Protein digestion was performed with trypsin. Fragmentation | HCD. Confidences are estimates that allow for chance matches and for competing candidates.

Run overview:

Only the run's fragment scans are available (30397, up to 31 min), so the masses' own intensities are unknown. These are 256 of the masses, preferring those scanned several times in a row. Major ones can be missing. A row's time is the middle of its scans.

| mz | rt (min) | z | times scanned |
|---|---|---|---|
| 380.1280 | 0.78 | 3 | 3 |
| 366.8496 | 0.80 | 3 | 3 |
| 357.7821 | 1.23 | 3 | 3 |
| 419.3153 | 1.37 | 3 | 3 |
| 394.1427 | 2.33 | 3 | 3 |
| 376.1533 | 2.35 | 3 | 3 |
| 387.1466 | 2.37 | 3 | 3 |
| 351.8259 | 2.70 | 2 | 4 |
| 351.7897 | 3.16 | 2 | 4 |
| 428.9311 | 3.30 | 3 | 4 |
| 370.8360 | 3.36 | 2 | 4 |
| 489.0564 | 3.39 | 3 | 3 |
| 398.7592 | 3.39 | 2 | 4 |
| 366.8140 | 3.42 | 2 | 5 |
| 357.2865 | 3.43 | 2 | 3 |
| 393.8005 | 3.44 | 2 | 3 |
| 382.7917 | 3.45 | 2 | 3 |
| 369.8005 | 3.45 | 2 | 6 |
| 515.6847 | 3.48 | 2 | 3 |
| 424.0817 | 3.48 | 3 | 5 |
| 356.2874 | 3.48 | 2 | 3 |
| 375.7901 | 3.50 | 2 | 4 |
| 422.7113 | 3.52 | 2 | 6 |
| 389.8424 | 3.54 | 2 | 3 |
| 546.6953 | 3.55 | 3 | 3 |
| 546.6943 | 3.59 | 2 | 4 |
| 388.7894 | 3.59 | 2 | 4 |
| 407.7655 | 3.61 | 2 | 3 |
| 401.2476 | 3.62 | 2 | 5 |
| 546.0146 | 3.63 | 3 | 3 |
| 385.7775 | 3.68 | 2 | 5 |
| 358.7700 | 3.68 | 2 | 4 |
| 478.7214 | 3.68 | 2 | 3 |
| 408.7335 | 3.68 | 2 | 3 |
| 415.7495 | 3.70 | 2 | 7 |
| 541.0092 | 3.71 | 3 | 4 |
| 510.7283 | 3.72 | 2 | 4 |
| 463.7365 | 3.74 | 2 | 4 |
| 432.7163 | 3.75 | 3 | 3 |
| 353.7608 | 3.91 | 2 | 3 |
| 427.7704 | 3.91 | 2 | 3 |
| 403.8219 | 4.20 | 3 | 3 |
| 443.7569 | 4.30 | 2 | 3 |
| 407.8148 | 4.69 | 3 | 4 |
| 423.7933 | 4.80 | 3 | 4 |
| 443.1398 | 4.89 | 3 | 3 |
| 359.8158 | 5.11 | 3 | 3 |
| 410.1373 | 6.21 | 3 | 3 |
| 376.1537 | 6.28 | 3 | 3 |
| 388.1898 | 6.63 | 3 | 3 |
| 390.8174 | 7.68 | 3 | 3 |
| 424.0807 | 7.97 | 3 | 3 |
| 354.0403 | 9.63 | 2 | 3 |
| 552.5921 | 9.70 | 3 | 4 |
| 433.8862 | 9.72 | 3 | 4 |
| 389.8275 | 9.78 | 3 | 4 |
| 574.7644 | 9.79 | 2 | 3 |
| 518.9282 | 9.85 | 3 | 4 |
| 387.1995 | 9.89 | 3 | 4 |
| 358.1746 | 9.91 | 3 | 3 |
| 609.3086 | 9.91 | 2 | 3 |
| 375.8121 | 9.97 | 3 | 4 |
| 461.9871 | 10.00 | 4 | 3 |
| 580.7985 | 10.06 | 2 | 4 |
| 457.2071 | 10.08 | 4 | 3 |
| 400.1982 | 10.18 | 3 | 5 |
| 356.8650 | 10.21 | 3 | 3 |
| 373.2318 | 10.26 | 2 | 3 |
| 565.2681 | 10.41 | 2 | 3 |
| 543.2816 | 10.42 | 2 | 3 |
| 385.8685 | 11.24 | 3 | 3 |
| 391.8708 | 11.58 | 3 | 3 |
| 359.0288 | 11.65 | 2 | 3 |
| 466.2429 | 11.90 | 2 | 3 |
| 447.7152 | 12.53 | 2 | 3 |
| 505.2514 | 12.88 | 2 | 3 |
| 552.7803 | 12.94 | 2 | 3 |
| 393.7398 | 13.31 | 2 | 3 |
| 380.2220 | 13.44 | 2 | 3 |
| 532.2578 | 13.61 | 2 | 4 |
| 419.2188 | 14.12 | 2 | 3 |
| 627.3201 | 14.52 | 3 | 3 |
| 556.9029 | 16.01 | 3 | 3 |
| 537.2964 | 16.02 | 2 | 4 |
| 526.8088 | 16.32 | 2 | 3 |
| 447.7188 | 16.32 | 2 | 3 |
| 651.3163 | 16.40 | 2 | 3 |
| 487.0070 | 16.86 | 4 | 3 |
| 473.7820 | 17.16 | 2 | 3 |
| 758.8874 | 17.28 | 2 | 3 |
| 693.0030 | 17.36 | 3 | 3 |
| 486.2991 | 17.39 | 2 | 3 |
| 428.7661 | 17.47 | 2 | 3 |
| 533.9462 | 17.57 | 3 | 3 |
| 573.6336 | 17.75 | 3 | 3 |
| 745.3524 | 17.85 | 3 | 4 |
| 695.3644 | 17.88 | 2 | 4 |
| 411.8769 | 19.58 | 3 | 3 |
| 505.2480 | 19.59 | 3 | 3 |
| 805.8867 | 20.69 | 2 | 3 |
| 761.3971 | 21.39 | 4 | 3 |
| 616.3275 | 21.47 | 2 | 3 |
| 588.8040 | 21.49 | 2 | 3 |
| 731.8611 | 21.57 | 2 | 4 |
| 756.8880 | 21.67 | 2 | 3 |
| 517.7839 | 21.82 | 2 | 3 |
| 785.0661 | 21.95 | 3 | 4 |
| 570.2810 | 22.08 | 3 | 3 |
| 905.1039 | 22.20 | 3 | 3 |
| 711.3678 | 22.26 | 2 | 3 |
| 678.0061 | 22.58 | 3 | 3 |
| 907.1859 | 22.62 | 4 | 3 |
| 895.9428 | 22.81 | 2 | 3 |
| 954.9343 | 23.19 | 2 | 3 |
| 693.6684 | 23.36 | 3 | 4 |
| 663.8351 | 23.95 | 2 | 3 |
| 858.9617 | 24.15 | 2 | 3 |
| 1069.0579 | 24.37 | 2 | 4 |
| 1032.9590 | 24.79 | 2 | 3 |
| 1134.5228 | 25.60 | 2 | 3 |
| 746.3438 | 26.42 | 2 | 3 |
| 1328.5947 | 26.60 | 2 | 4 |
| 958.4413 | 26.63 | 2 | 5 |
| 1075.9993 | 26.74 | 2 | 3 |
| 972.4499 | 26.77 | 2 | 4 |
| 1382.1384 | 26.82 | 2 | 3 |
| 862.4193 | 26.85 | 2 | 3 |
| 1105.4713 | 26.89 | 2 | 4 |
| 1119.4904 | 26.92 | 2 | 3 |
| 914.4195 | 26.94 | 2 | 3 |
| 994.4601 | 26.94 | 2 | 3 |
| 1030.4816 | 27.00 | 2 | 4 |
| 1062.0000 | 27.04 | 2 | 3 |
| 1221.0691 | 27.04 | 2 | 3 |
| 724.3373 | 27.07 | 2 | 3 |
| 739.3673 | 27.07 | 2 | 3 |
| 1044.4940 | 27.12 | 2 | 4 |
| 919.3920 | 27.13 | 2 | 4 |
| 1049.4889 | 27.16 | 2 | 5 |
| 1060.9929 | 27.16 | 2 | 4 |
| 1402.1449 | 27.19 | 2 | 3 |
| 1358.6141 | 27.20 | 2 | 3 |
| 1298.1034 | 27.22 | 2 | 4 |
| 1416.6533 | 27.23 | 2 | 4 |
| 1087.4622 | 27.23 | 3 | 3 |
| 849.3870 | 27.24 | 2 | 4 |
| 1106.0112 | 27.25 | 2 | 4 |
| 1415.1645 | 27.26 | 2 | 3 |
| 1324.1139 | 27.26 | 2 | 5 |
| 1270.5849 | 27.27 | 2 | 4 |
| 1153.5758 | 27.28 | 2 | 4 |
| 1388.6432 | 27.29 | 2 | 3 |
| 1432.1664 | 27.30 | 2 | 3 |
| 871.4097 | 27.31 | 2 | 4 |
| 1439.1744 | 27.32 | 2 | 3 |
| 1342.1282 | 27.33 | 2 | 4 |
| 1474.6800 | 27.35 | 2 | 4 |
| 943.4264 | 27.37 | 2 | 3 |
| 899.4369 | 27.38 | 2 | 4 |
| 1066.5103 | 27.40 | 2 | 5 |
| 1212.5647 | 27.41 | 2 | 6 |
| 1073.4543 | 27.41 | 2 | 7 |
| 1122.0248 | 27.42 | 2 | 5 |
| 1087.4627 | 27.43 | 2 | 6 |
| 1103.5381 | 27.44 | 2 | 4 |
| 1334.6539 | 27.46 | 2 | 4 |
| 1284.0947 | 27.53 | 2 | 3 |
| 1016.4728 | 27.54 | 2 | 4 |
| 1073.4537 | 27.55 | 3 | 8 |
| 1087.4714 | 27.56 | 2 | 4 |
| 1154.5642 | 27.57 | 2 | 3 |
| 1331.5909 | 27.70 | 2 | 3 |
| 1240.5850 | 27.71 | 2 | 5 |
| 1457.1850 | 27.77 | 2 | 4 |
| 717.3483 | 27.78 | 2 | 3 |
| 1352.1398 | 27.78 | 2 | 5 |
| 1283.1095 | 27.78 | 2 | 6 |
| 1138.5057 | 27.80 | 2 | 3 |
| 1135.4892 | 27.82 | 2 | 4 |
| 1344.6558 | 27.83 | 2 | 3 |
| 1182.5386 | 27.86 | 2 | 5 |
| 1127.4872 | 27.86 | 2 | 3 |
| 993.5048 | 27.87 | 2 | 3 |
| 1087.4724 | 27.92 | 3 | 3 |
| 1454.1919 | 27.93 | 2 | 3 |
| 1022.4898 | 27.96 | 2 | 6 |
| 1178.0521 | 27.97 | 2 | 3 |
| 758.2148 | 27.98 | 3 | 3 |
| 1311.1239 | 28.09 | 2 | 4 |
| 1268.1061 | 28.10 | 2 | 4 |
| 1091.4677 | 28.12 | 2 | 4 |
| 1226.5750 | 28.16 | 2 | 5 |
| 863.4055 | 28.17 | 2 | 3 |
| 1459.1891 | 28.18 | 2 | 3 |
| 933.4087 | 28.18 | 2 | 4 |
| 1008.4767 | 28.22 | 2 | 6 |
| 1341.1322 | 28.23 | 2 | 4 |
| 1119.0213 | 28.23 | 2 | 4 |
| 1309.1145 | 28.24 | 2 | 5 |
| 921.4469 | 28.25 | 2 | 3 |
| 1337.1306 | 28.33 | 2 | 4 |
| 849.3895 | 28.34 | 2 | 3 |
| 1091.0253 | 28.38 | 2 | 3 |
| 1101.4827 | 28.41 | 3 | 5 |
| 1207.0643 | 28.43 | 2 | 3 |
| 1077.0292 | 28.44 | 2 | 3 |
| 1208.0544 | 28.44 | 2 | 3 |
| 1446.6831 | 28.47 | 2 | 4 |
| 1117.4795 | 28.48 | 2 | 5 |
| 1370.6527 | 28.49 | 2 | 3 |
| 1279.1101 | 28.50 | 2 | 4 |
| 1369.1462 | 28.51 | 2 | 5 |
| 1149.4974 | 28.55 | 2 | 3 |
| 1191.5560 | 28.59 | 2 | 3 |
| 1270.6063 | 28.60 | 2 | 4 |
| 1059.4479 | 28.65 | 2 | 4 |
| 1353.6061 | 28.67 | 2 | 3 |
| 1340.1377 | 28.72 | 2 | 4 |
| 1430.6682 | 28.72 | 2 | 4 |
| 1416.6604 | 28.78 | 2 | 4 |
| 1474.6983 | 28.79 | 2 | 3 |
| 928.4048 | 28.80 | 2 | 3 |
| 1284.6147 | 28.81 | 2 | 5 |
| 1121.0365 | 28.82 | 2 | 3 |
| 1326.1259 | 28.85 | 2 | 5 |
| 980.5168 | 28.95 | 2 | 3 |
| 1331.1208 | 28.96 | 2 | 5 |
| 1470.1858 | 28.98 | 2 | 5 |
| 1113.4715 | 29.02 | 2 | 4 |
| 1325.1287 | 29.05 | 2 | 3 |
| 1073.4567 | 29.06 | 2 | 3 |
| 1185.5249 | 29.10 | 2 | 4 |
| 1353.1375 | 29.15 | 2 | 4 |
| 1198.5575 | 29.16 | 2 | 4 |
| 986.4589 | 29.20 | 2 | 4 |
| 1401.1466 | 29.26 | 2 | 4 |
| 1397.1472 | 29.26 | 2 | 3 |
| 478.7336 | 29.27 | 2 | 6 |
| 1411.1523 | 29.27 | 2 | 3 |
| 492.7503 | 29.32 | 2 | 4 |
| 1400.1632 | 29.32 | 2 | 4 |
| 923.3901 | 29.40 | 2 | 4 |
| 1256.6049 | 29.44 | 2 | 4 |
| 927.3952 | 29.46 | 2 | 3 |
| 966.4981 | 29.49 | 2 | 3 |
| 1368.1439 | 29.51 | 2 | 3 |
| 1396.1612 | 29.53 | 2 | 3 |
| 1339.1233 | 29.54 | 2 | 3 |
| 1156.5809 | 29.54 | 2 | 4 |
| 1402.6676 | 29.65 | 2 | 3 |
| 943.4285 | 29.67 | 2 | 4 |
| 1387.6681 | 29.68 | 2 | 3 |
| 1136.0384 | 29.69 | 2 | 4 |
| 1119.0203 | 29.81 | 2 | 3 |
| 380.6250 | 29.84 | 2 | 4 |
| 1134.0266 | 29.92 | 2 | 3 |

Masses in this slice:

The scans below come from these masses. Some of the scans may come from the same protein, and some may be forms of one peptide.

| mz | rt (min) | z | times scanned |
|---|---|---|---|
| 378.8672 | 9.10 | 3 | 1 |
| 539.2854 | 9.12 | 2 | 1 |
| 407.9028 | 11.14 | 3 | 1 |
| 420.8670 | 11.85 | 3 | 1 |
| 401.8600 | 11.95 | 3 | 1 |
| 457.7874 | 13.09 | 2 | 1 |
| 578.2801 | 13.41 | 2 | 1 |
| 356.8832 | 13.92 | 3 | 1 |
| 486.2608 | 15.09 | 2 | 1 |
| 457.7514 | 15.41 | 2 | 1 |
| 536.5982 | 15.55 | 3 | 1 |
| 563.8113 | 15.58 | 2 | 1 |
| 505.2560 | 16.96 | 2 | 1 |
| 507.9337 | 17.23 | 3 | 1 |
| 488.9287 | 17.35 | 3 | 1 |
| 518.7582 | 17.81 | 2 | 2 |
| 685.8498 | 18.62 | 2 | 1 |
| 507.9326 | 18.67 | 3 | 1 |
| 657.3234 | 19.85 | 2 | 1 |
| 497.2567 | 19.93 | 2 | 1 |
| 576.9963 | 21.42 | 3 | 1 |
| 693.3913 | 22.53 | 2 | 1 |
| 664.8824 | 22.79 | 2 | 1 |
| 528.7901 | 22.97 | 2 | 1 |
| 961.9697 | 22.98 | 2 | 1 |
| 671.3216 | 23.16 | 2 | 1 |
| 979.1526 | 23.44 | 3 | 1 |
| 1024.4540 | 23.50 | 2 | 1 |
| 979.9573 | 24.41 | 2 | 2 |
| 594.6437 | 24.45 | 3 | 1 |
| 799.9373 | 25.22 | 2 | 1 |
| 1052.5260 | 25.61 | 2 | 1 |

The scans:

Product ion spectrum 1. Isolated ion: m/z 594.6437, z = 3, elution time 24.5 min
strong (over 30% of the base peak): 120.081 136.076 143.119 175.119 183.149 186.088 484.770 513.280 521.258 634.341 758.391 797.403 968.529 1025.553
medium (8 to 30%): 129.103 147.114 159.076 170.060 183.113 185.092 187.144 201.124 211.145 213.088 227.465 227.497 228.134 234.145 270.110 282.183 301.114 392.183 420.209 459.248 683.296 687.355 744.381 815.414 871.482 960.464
Best hit: unidentified

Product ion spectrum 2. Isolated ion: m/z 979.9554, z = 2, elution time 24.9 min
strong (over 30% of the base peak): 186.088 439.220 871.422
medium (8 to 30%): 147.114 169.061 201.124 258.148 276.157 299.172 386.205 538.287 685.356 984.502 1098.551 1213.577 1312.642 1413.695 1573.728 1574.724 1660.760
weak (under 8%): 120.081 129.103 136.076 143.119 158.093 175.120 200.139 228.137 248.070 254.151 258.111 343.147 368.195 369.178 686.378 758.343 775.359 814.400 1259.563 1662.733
Best hit: ANISC[Carbamidomethyl]TVDNLGEFVYEK
Conf.: 99%
Could also be: none in contention
Ion assignments: 147.114 [y1]; 276.157 [y2]; 439.220 [y3]; 538.287 [y4]; 685.356 [y5]; 814.400 [y6]; 871.422 [y7]; 984.502 [y8]; 1098.551 [y9]; 1213.577 [y10]; 1312.642 [y11]; 1413.695 [y12]; 1573.728 [y13]; 1660.760 [y14]; 186.088 [b2]; 299.172 [b3]; 386.205 [b4]; 129.103 [y1-H2O]; 258.148 [y2-H2O]; 169.061 [b2-NH3]; 368.195 [b4-H2O]; 369.178 [b4-NH3]; 158.093 [a2]; 200.139 [internal NI-CO]; 201.124 [internal IS]; 228.137 [internal NI]; 248.070 [internal SC[Carbamidomethyl]]; 120.081 [immonium F]; 136.076 [immonium Y]; 1574.724 [y13 isotope]

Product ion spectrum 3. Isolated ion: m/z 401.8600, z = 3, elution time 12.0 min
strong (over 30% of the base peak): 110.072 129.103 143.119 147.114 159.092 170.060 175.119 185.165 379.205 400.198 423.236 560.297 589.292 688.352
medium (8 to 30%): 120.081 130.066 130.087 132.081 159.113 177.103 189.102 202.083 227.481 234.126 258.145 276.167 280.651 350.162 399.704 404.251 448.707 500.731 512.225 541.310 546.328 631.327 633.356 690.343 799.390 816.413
Best hit: WSNQGAHFTR
Conf.: 99%
Could also be: none in contention
Ion assignments: 175.119 [y1]; 276.167 [y2]; 423.236 [y3]; 560.297 [y4]; 280.651 [y4++]; 631.327 [y5]; 688.352 [y6]; 816.413 [y7]; 799.390 [y7-NH3]; 399.704 [y7-H2O++]; 400.198 [y7-NH3++]; 500.731 [y9-NH3++]; 202.083 [internal SN]; 110.072 [immonium H]; 120.081 [immonium F]; 159.092 [immonium W]

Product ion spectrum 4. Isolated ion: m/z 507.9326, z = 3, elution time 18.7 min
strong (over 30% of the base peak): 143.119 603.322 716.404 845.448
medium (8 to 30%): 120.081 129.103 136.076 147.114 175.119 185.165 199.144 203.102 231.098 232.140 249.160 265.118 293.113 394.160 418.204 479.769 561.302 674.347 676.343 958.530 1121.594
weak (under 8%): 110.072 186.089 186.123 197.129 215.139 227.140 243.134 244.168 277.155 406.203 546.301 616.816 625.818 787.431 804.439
Best hit: ITE[Carbamidomethyl]YIEIGKGEGR
Conf.: 45%
Could also be: [Carbamidomethyl]-ITEYIEIGKGEGR, probability 40%
Same sequence; the site is what is uncertain.
Ion assignments (best match): 175.119 [y1]; 232.140 [y2]; 418.204 [y4]; 546.301 [y5]; 603.322 [y6]; 716.404 [y7]; 845.448 [y8]; 958.530 [y9]; 479.769 [y9++]; 1121.594 [y10]; 561.302 [y10++]; 215.139 [b2]; 674.347 [b12++]; 197.129 [b2-H2O]; 186.123 [internal GK]; 243.134 [internal IE]; 249.160 [internal YI-CO]; 277.155 [internal YI]; 136.076 [immonium Y]

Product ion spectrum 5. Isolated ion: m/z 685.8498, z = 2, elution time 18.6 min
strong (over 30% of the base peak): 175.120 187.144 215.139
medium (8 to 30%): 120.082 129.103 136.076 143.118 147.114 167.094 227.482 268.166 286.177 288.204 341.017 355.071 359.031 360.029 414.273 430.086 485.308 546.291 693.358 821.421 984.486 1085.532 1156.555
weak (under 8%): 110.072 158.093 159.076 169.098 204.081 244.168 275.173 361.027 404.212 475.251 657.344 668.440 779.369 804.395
Best hit: TIATYQFAAEGAK
Conf.: 99%
Could also be: none in contention
Ion assignments: 147.114 [y1]; 275.173 [y3]; 404.212 [y4]; 475.251 [y5]; 546.291 [y6]; 693.358 [y7]; 821.421 [y8]; 984.486 [y9]; 1085.532 [y10]; 1156.555 [y11]; 215.139 [b2]; 286.177 [b3]; 129.103 [y1-H2O]; 804.395 [y8-NH3]; 268.166 [b3-H2O]; 187.144 [a2]; 120.082 [immonium F]; 136.076 [immonium Y]

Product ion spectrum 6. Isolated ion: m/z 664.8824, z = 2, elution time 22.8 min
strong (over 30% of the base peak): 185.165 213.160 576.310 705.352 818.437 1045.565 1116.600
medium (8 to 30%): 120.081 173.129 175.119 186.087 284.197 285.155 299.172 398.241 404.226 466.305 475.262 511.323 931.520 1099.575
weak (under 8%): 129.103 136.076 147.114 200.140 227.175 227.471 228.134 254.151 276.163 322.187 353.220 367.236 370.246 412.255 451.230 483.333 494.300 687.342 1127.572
Best hit: LVANLLETAGATR
Conf.: 99%
Could also be: none in contention
Ion assignments: 175.119 [y1]; 276.163 [y2]; 404.226 [y4]; 475.262 [y5]; 576.310 [y6]; 705.352 [y7]; 818.437 [y8]; 931.520 [y9]; 1045.565 [y10]; 1116.600 [y11]; 213.160 [b2]; 284.197 [b3]; 398.241 [b4]; 511.323 [b5]; 687.342 [y7-H2O]; 1099.575 [y11-NH3]; 494.300 [b5-NH3]; 185.165 [a2]; 370.246 [a4]; 483.333 [a5]; 186.087 [internal AN]; 200.140 [internal NL-CO]; 227.175 [internal LL]; 228.134 [internal NL]; 285.155 [internal VAN]; 299.172 [internal ANL]; 412.255 [internal ANLL]

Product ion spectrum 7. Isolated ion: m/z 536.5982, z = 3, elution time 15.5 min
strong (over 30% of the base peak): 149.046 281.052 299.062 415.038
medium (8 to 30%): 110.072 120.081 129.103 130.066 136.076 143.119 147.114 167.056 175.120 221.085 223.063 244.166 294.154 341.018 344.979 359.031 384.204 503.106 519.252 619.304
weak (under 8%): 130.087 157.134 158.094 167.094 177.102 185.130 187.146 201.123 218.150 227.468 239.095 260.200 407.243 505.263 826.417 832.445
Best hit: FVHLGTGNYNDATAK
Conf.: 90%
Could also be: none in contention
Ion assignments: 147.114 [y1]; 218.150 [y2]; 505.263 [y5]; 619.304 [y6]; 384.204 [b3]; 826.417 [b8]; 129.103 [y1-H2O]; 130.087 [y1-NH3]; 201.123 [y2-NH3]; 407.243 [internal VHLG]; 110.072 [immonium H]; 120.081 [immonium F]; 136.076 [immonium Y]

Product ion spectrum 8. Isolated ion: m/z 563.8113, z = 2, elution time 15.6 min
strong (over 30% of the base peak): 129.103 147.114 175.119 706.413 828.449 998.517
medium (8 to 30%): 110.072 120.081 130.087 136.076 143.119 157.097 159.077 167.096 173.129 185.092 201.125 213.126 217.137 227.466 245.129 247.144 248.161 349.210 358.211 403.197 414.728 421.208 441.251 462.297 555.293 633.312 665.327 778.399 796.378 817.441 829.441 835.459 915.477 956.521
Best hit: KYEPFITTK
Conf.: 99%
Could also be: none in contention
Ion assignments: 147.114 [y1]; 248.161 [y2]; 349.210 [y3]; 462.297 [y4]; 706.413 [y6]; 835.459 [y7]; 998.517 [y8]; 421.208 [b3]; 665.327 [b5]; 778.399 [b6]; 129.103 [y1-H2O]; 130.087 [y1-NH3]; 817.441 [y7-H2O]; 403.197 [b3-H2O]; 555.293 [precursor-NH3++]; 245.129 [internal PF]; 358.211 [internal PFI]; 120.081 [immonium F]; 136.076 [immonium Y]

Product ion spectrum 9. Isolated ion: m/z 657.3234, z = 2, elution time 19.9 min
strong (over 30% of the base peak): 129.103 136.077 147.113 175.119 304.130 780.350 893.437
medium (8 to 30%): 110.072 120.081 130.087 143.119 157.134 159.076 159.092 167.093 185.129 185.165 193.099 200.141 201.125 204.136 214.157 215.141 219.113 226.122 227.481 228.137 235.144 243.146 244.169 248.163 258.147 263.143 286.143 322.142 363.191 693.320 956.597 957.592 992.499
Best hit: ASYVLSGSWSEK
Conf.: 99%
Could also be: none in contention
Ion assignments: 147.113 [y1]; 363.191 [y3]; 693.320 [y6]; 780.350 [y7]; 893.437 [y8]; 992.499 [y9]; 159.076 [b2]; 322.142 [b3]; 129.103 [y1-H2O]; 130.087 [y1-NH3]; 258.147 [y2-H2O]; 304.130 [b3-H2O]; 201.125 [internal LS]; 136.077 [immonium Y]; 159.092 [immonium W]

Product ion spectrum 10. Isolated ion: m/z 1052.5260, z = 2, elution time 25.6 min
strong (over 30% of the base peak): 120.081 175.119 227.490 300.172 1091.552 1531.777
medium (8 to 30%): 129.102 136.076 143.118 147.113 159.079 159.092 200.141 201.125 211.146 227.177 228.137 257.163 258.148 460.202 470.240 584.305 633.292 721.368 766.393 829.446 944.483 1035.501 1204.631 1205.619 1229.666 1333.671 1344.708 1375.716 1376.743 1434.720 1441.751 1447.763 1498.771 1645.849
Best hit: VGDGPFPTELFDEVGQQIR
Conf.: 90%
Could also be: none in contention
Ion assignments: 175.119 [y1]; 829.446 [y7]; 944.483 [y8]; 1091.552 [y9]; 1204.631 [y10]; 1333.671 [y11]; 1434.720 [y12]; 1531.777 [y13]; 766.393 [y13++]; 129.102 [a2]; 120.081 [immonium F]

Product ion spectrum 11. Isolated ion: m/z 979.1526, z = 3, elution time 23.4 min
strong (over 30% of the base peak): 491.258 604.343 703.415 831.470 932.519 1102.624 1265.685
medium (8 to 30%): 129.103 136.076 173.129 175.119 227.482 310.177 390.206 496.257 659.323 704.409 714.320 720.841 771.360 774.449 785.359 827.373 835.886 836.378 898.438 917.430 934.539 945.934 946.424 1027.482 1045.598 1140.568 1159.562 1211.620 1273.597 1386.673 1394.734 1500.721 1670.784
Best hit: AKDFDHAIEIANDTEYGLTGAVITTNR
Conf.: 99%
Could also be: none in contention
Ion assignments: 175.119 [y1]; 390.206 [y3]; 491.258 [y4]; 604.343 [y5]; 703.415 [y6]; 774.449 [y7]; 831.470 [y8]; 932.519 [y9]; 1045.598 [y10]; 1102.624 [y11]; 1265.685 [y12]; 1394.734 [y13]; 714.320 [b6]; 785.359 [b7]; 898.438 [b8]; 1027.482 [b9]; 1140.568 [b10]; 1211.620 [b11]; 720.841 [b13++]; 771.360 [b14++]; 1670.784 [b15]; 835.886 [b15++]; 917.430 [b16++]; 945.934 [b17++]; 827.373 [b15-NH3++]; 136.076 [immonium Y]

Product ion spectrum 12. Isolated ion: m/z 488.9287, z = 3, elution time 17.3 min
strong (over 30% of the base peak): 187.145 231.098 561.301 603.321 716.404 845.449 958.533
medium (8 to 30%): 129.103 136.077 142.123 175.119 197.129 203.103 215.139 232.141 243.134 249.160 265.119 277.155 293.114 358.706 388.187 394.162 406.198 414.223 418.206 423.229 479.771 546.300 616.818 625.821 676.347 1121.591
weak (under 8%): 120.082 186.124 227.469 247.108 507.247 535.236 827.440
Best hit: ITEYIEIGKGEGR
Conf.: 99%
Could also be: none in contention
Ion assignments: 175.119 [y1]; 232.141 [y2]; 418.206 [y4]; 546.300 [y5]; 603.321 [y6]; 716.404 [y7]; 358.706 [y7++]; 845.449 [y8]; 423.229 [y8++]; 958.533 [y9]; 479.771 [y9++]; 1121.591 [y10]; 561.301 [y10++]; 625.821 [y11++]; 676.347 [y12++]; 215.139 [b2]; 507.247 [b4]; 827.440 [y8-H2O]; 414.223 [y8-H2O++]; 616.818 [y11-H2O++]; 197.129 [b2-H2O]; 187.145 [a2]; 186.124 [internal GK]; 203.103 [internal TE-CO]; 231.098 [internal TE]; 243.134 [internal IE]; 249.160 [internal YI-CO]; 265.119 [internal EY-CO]; 277.155 [internal YI]; 293.114 [internal EY]; 388.187 [internal EYI-H2O]; 394.162 [internal TEY]; 406.198 [internal EYI]; 136.077 [immonium Y]

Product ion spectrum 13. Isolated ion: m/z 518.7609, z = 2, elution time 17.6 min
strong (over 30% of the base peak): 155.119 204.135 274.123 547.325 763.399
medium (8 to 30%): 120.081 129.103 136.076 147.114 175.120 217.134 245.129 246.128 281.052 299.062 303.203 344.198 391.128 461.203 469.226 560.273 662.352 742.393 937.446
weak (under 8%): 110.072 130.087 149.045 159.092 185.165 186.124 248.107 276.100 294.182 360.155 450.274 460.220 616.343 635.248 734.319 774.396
Best hit: no confident match

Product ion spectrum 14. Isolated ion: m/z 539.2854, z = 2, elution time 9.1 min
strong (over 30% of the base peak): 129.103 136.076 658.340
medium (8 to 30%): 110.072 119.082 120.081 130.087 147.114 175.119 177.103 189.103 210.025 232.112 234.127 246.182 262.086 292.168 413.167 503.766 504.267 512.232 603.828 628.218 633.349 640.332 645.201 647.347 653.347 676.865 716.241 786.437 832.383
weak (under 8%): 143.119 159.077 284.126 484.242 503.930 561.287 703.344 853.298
Best hit: AGYKPGEEVK
Conf.: 99%
Could also be: none in contention
Ion assignments: 147.114 [y1]; 246.182 [y2]; 504.267 [y4]; 561.287 [y5]; 658.340 [y6]; 786.437 [y7]; 503.766 [y9++]; 703.344 [b7]; 832.383 [b8]; 129.103 [y1-H2O]; 130.087 [y1-NH3]; 640.332 [y6-H2O]; 284.126 [internal PGE]; 413.167 [internal PGEE]; 512.232 [internal PGEEV]; 136.076 [immonium Y]

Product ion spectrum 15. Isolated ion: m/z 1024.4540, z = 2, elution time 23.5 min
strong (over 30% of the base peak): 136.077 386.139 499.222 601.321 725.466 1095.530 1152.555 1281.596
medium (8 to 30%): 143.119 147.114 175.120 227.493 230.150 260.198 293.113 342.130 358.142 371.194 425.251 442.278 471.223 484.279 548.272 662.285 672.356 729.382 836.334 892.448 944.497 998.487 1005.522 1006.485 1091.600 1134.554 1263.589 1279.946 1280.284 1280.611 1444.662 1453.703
Best hit: SGYTGEDGFELYGAPEDIK
Conf.: 99%
Could also be: none in contention
Ion assignments: 147.114 [y1]; 260.198 [y2]; 601.321 [y5]; 672.356 [y6]; 729.382 [y7]; 892.448 [y8]; 1005.522 [y9]; 1134.554 [y10]; 1453.703 [y13]; 342.130 [internal PED]; 136.077 [immonium Y]

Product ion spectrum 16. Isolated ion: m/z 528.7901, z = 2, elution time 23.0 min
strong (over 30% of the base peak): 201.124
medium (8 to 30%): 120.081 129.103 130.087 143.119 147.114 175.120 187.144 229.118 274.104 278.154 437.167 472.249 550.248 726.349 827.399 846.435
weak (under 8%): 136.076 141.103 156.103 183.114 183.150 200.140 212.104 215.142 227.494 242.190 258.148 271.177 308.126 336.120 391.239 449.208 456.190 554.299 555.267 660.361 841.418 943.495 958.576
Best hit: IPWD[Carbamidomethyl]VLEK
Conf.: 65%
Could also be: none in contention
Ion assignments: 147.114 [y1]; 660.361 [y5]; 846.435 [y6]; 943.495 [y7]; 472.249 [y7++]; 129.103 [y1-H2O]; 130.087 [y1-NH3]; 258.148 [y2-H2O]; 183.150 [a2]

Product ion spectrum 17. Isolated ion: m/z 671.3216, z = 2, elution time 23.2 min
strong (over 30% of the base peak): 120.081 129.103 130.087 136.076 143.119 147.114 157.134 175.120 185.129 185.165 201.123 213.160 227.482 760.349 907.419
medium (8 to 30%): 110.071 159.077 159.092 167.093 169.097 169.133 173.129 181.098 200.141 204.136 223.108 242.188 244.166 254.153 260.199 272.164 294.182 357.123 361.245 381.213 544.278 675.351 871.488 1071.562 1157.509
Best hit: LASYFSEYSFK
Conf.: 99%
Could also be: none in contention
Ion assignments: 147.114 [y1]; 294.182 [y2]; 381.213 [y3]; 544.278 [y4]; 760.349 [y6]; 907.419 [y7]; 1157.509 [y9]; 185.129 [b2]; 272.164 [b3]; 129.103 [y1-H2O]; 130.087 [y1-NH3]; 254.153 [b3-H2O]; 157.134 [a2]; 244.166 [a3]; 159.077 [internal AS]; 120.081 [immonium F]; 136.076 [immonium Y]

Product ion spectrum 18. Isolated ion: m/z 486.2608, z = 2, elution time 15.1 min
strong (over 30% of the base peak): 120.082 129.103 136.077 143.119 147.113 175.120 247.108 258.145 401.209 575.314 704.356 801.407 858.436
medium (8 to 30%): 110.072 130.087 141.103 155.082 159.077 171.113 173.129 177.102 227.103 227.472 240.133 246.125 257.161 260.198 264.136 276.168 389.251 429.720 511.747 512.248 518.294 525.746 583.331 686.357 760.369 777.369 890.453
Best hit: LGPE[Carbamidomethyl]EITR
Conf.: 40%
Could also be: LGPEE[Carbamidomethyl]ITR, probability 35%
Same sequence; the site is what is uncertain.
Ion assignments (best match): 175.120 [y1]; 276.168 [y2]; 389.251 [y3]; 518.294 [y4]; 704.356 [y5]; 801.407 [y6]; 401.209 [y6++]; 858.436 [y7]; 429.720 [y7++]; 171.113 [b2]; 143.119 [a2]

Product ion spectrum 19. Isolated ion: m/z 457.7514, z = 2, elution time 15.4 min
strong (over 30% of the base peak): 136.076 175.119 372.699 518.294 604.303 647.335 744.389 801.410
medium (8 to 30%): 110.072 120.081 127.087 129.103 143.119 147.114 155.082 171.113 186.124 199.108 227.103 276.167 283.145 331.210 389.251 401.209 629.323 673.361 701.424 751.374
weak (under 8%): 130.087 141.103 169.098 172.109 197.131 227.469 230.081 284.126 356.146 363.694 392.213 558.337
Best hit: LGPEEITR
Conf.: 99%
Could also be: none in contention
Ion assignments: 175.119 [y1]; 276.167 [y2]; 389.251 [y3]; 518.294 [y4]; 647.335 [y5]; 744.389 [y6]; 372.699 [y6++]; 801.410 [y7]; 401.209 [y7++]; 171.113 [b2]; 629.323 [y5-H2O]; 363.694 [y6-H2O++]; 143.119 [a2]; 127.087 [internal GP-CO]; 155.082 [internal GP]; 199.108 [internal PE-CO]; 227.103 [internal PE]; 284.126 [internal GPE]; 356.146 [internal PEE]

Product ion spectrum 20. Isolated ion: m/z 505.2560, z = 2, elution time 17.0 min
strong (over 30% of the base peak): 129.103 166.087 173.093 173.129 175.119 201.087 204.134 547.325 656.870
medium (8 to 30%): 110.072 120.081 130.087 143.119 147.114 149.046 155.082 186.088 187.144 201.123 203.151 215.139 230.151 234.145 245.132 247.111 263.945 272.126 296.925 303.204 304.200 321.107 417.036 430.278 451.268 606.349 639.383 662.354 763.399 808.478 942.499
Best hit: VM[Oxidation]TDPFVGK
Conf.: 99%
Could also be: none in contention
Ion assignments: 147.114 [y1]; 204.134 [y2]; 303.204 [y3]; 547.325 [y5]; 662.354 [y6]; 763.399 [y7]; 247.111 [b2]; 129.103 [y1-H2O]; 130.087 [y1-NH3]; 120.081 [immonium F]

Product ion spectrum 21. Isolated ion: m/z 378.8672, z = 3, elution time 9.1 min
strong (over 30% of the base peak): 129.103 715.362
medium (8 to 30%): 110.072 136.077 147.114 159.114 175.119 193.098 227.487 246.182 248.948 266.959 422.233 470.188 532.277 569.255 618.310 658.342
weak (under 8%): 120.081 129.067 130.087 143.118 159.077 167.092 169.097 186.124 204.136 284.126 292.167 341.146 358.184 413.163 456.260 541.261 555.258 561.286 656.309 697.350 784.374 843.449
Best hit: AGYKPGE[Carbamidomethyl]EVK
Conf.: 35%
Could also be: AGYKPGEE[Carbamidomethyl]VK, probability 35%
Same sequence; the site is what is uncertain.
Ion assignments (best match): 147.114 [y1]; 246.182 [y2]; 561.286 [y4]; 618.310 [y5]; 715.362 [y6]; 358.184 [y6++]; 843.449 [y7]; 422.233 [y7++]; 532.277 [y9++]; 129.067 [b2]; 129.103 [y1-H2O]; 130.087 [y1-NH3]; 697.350 [y6-H2O]; 292.167 [internal YK]; 341.146 [internal PGE[Carbamidomethyl]]; 470.188 [internal PGE[Carbamidomethyl]E]; 569.255 [internal PGE[Carbamidomethyl]EV]; 136.077 [immonium Y]

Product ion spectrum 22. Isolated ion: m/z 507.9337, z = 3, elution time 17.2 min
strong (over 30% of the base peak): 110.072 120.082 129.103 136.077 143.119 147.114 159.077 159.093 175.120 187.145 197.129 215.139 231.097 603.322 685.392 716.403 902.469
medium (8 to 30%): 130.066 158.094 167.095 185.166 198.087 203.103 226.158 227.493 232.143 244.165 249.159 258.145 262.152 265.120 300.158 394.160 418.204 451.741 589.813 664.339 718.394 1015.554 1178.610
Compared with scan 12, the neutral mass is about 57.02 Da heavier. Shared peaks include scan 12's b2, y1, y2, y4, y6 and y7. Shifted by that mass, divided by the ion's charge: scan 12's y8 to 902.469, y8++ to 451.741, y9 to 1015.554, y10 to 1178.610, y10++ to 589.813.
Best hit: ITEYIE[Carbamidomethyl]IGKGEGR
Conf.: 75%
Could also be: none in contention
Ion assignments: 175.120 [y1]; 232.143 [y2]; 418.204 [y4]; 603.322 [y6]; 716.403 [y7]; 902.469 [y8]; 451.741 [y8++]; 1015.554 [y9]; 1178.610 [y10]; 589.813 [y10++]; 215.139 [b2]; 158.094 [y1-NH3]; 197.129 [b2-H2O]; 187.145 [a2]; 203.103 [internal TE-CO]; 231.097 [internal TE]; 300.158 [internal IE[Carbamidomethyl]]; 394.160 [internal TEY]; 136.077 [immonium Y]

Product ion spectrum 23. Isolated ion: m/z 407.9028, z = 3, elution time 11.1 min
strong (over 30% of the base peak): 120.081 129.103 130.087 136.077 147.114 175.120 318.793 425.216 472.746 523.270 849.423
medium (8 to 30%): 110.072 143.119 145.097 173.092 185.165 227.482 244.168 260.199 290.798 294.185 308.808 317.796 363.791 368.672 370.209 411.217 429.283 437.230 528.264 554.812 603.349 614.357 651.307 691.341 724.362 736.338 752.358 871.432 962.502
Best hit: LHREPSEIIK
Conf.: 90%
Could also be: none in contention
Ion assignments: 147.114 [y1]; 260.199 [y2]; 554.812 [y9++]; 370.209 [y9+++]; 849.423 [b7]; 425.216 [b7++]; 962.502 [b8]; 129.103 [y1-H2O]; 130.087 [y1-NH3]; 110.072 [immonium H]

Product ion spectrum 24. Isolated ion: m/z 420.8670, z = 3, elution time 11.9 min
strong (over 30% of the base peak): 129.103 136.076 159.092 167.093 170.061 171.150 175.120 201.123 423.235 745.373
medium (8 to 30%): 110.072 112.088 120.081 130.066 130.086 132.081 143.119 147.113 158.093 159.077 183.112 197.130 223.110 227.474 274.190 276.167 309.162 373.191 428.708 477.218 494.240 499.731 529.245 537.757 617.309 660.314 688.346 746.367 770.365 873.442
Relative to scan 3, this peptide measures about 57.02 Da heavier. Shared peaks include that scan's y1, y2 and y3. Moved by the same mass, divided by the ion's charge: scan 3's y4 to 617.309, y4++ to 309.162, y5 to 688.346, y6 to 745.373, y7 to 873.442.
Best hit: WSNQGAH[Carbamidomethyl]FTR
Conf.: 90%
Could also be: none in contention
Ion assignments: 175.120 [y1]; 276.167 [y2]; 423.235 [y3]; 617.309 [y4]; 309.162 [y4++]; 688.346 [y5]; 745.373 [y6]; 373.191 [y6++]; 873.442 [y7]; 494.240 [y8++]; 537.757 [y9++]; 158.093 [y1-NH3]; 428.708 [y7-NH3++]; 529.245 [y9-NH3++]; 110.072 [immonium H]; 112.088 [immonium R-NH3]; 120.081 [immonium F]; 159.092 [immonium W]

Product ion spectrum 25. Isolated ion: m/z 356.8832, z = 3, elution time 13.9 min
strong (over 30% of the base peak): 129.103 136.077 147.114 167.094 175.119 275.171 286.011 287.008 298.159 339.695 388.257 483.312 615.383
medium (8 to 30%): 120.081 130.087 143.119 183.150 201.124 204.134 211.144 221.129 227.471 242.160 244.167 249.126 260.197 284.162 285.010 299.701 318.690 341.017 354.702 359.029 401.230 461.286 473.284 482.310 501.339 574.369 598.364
Best hit: RPFH[Carbamidomethyl]LLTK
Conf.: 90%
Could also be: none in contention
Ion assignments: 147.114 [y1]; 401.230 [b3]; 298.159 [b4++]; 354.702 [b5++]; 129.103 [y1-H2O]; 130.087 [y1-NH3]; 120.081 [immonium F]

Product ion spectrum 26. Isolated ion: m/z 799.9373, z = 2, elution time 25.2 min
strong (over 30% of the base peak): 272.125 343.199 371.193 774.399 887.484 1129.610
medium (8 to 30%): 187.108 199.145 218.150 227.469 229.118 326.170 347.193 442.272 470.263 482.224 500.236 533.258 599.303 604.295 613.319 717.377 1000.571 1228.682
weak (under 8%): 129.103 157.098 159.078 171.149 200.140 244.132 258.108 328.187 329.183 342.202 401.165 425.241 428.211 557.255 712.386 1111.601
Best hit: VGDVVEIIGIAE[Carbamidomethyl]EAK
Conf.: 90%
Could also be: none in contention
Ion assignments: 218.150 [y2]; 347.193 [y3]; 533.258 [y4]; 604.295 [y5]; 717.377 [y6]; 774.399 [y7]; 887.484 [y8]; 1000.571 [y9]; 1129.610 [y10]; 1228.682 [y11]; 157.098 [b2]; 272.125 [b3]; 371.193 [b4]; 470.263 [b5]; 599.303 [b6]; 712.386 [b7]; 200.140 [y2-H2O]; 329.183 [y3-H2O]; 1111.601 [y10-H2O]; 129.103 [a2]; 244.132 [a3]; 343.199 [a4]; 171.149 [internal VV-CO]; 199.145 [internal VV]; 229.118 [internal VE]; 258.108 [internal AE[Carbamidomethyl]]; 328.187 [internal VVE]; 342.202 [internal VEI]; 500.236 [internal IAE[Carbamidomethyl]E]

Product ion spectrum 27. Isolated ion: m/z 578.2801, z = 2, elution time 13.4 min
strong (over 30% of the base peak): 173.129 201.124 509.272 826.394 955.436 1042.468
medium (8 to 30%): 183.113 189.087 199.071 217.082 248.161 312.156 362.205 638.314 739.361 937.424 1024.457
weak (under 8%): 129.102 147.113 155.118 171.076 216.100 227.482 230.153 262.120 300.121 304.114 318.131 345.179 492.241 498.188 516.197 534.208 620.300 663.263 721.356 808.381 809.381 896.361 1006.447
Best hit: ISTDTEFNTK
Conf.: 99%
Could also be: none in contention
Ion assignments: 147.113 [y1]; 248.161 [y2]; 362.205 [y3]; 509.272 [y4]; 638.314 [y5]; 739.361 [y6]; 955.436 [y8]; 1042.468 [y9]; 201.124 [b2]; 129.102 [y1-H2O]; 230.153 [y2-H2O]; 345.179 [y3-NH3]; 492.241 [y4-NH3]; 620.300 [y5-H2O]; 721.356 [y6-H2O]; 937.424 [y8-H2O]; 1024.457 [y9-H2O]; 183.113 [b2-H2O]; 173.129 [a2]; 171.076 [internal ST-H2O]; 189.087 [internal ST]; 199.071 [internal TD-H2O]; 216.100 [internal NT]; 217.082 [internal TD]; 262.120 [internal FN]; 300.121 [internal TDT-H2O]; 304.114 [internal STD]; 318.131 [internal TDT]

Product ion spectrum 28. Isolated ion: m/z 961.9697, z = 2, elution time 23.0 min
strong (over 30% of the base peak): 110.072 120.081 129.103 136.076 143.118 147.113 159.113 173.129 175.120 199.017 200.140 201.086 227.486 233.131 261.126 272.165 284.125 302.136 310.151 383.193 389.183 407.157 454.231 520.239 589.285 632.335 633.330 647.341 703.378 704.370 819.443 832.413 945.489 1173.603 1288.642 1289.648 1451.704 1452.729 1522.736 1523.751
Best hit: AETVAYDDLLEAGSQAAAK
Conf.: 99%
Could also be: none in contention
Ion assignments: 147.113 [y1]; 632.335 [y7]; 703.378 [y8]; 832.413 [y9]; 945.489 [y10]; 1173.603 [y12]; 1288.642 [y13]; 1451.704 [y14]; 1522.736 [y15]; 201.086 [b2]; 302.136 [b3]; 129.103 [y1-H2O]; 200.140 [y2-H2O]; 272.165 [y3-NH3]; 284.125 [b3-H2O]; 383.193 [b4-H2O]; 454.231 [b5-H2O]; 136.076 [immonium Y]; 1289.648 [y13 isotope]; 1523.751 [y15 isotope]

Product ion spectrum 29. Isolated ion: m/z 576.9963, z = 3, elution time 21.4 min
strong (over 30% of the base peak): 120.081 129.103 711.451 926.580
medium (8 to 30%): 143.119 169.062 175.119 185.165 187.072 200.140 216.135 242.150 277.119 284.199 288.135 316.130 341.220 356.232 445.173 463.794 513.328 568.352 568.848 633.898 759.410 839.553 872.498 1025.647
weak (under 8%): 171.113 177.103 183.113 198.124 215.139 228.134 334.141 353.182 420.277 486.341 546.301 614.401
Best hit: EGFELQVSKPQVIVR
Conf.: 99%
Could also be: none in contention
Ion assignments: 175.119 [y1]; 486.341 [y4]; 614.401 [y5]; 711.451 [y6]; 356.232 [y6++]; 839.553 [y7]; 420.277 [y7++]; 926.580 [y8]; 463.794 [y8++]; 1025.647 [y9]; 513.328 [y9++]; 633.898 [y11++]; 187.072 [b2]; 334.141 [b3]; 568.352 [y10-H2O++]; 568.848 [y10-NH3++]; 169.062 [b2-H2O]; 316.130 [b3-H2O]; 445.173 [b4-H2O]; 198.124 [internal SK-H2O]; 200.140 [internal QV-CO]; 216.135 [internal SK]; 228.134 [internal QV]; 242.150 [internal LQ]; 277.119 [internal FE]; 341.220 [internal LQV]; 120.081 [immonium F]

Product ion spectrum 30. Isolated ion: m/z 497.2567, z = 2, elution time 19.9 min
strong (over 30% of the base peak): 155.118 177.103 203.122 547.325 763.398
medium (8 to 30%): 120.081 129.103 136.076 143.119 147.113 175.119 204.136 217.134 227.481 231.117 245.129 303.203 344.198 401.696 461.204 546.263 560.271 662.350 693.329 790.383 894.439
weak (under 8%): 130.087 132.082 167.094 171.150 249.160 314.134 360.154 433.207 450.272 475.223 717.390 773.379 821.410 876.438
Against scan 20, this peptide measures about 16.00 Da lighter. The peaks in common include that scan's y1, y2, y3, y5, y6 and y7. Shifted by that mass: scan 20's b2 to 231.117.
Best hit: VMTDPFVGK
Conf.: 99%
Could also be: none in contention
Ion assignments: 147.113 [y1]; 204.136 [y2]; 303.203 [y3]; 450.272 [y4]; 547.325 [y5]; 662.350 [y6]; 763.398 [y7]; 894.439 [y8]; 231.117 [b2]; 790.383 [b7]; 129.103 [y1-H2O]; 130.087 [y1-NH3]; 876.438 [y8-H2O]; 203.122 [a2]; 217.134 [internal PF-CO]; 245.129 [internal PF]; 314.134 [internal TDP]; 344.198 [internal PFV]; 360.154 [internal DPF]; 461.204 [internal TDPF]; 120.081 [immonium F]

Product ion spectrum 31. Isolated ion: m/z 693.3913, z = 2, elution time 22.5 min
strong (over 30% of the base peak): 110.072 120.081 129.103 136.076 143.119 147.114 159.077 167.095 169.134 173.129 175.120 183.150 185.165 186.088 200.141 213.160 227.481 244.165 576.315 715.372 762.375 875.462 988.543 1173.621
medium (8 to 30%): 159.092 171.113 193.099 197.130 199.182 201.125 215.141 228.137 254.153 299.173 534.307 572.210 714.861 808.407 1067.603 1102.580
Compared with scan 6, the neutral mass is about 57.02 Da heavier. The peaks in common include scan 6's b2, y1 and y6. Moved by the same mass: that scan's y7 to 762.375, y8 to 875.462, y9 to 988.543, y10 to 1102.580, y11 to 1173.621.
Best hit: LVANLLE[Carbamidomethyl]TAGATR
Conf.: 90%
Could also be: none in contention
Ion assignments: 175.120 [y1]; 576.315 [y6]; 762.375 [y7]; 875.462 [y8]; 988.543 [y9]; 1102.580 [y10]; 1173.621 [y11]; 213.160 [b2]; 185.165 [a2]; 299.173 [internal ANL]

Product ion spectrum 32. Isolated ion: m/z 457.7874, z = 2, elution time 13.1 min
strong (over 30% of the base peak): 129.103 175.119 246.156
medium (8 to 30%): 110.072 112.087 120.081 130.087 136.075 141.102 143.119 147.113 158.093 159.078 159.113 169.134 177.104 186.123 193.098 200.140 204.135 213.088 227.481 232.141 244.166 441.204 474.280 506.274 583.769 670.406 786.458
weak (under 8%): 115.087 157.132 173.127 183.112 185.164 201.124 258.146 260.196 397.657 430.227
Best hit: KE[Carbamidomethyl]VIQLK
Conf.: 25%
Could also be: [Carbamidomethyl]-KEVIQLK, probability 10%
Same sequence; the site is what is uncertain.
Ion assignments (best match): 147.113 [y1]; 260.196 [y2]; 786.458 [y6]; 129.103 [y1-H2O]; 130.087 [y1-NH3]

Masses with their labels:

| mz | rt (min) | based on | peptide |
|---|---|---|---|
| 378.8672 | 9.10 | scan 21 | AGYKPGE[Carbamidomethyl]EVK (only a guess) |
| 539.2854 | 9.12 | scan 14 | AGYKPGEEVK |
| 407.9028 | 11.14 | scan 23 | LHREPSEIIK |
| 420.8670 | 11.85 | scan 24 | WSNQGAH[Carbamidomethyl]FTR |
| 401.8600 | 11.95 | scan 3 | WSNQGAHFTR |
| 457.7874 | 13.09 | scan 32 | KE[Carbamidomethyl]VIQLK (only a guess) |
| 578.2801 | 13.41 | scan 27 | ISTDTEFNTK |
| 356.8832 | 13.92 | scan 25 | RPFH[Carbamidomethyl]LLTK |
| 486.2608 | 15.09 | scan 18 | LGPE[Carbamidomethyl]EITR (only a guess) |
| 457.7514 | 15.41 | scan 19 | LGPEEITR |
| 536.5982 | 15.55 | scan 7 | FVHLGTGNYNDATAK |
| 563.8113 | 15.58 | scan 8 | KYEPFITTK |
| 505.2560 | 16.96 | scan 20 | VM[Oxidation]TDPFVGK |
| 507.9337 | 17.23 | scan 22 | ITEYIE[Carbamidomethyl]IGKGEGR (uncertain) |
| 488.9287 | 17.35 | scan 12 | ITEYIEIGKGEGR |
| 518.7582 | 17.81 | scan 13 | not assigned |
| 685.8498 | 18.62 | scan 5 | TIATYQFAAEGAK |
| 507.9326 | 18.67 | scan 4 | ITE[Carbamidomethyl]YIEIGKGEGR (site uncertain) |
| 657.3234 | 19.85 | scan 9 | ASYVLSGSWSEK |
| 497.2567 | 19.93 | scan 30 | VMTDPFVGK |
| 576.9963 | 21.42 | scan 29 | EGFELQVSKPQVIVR |
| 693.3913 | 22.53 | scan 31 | LVANLLE[Carbamidomethyl]TAGATR |
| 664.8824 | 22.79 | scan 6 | LVANLLETAGATR |
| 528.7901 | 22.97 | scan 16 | IPWD[Carbamidomethyl]VLEK (uncertain) |
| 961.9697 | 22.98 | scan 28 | AETVAYDDLLEAGSQAAAK |
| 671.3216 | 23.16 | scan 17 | LASYFSEYSFK |
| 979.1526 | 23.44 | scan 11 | AKDFDHAIEIANDTEYGLTGAVITTNR |
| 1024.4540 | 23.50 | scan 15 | SGYTGEDGFELYGAPEDIK |
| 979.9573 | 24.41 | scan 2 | ANISC[Carbamidomethyl]TVDNLGEFVYEK |
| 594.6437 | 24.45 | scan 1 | not assigned |
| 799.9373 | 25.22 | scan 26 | VGDVVEIIGIAE[Carbamidomethyl]EAK |
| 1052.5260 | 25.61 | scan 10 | VGDGPFPTELFDEVGQQIR |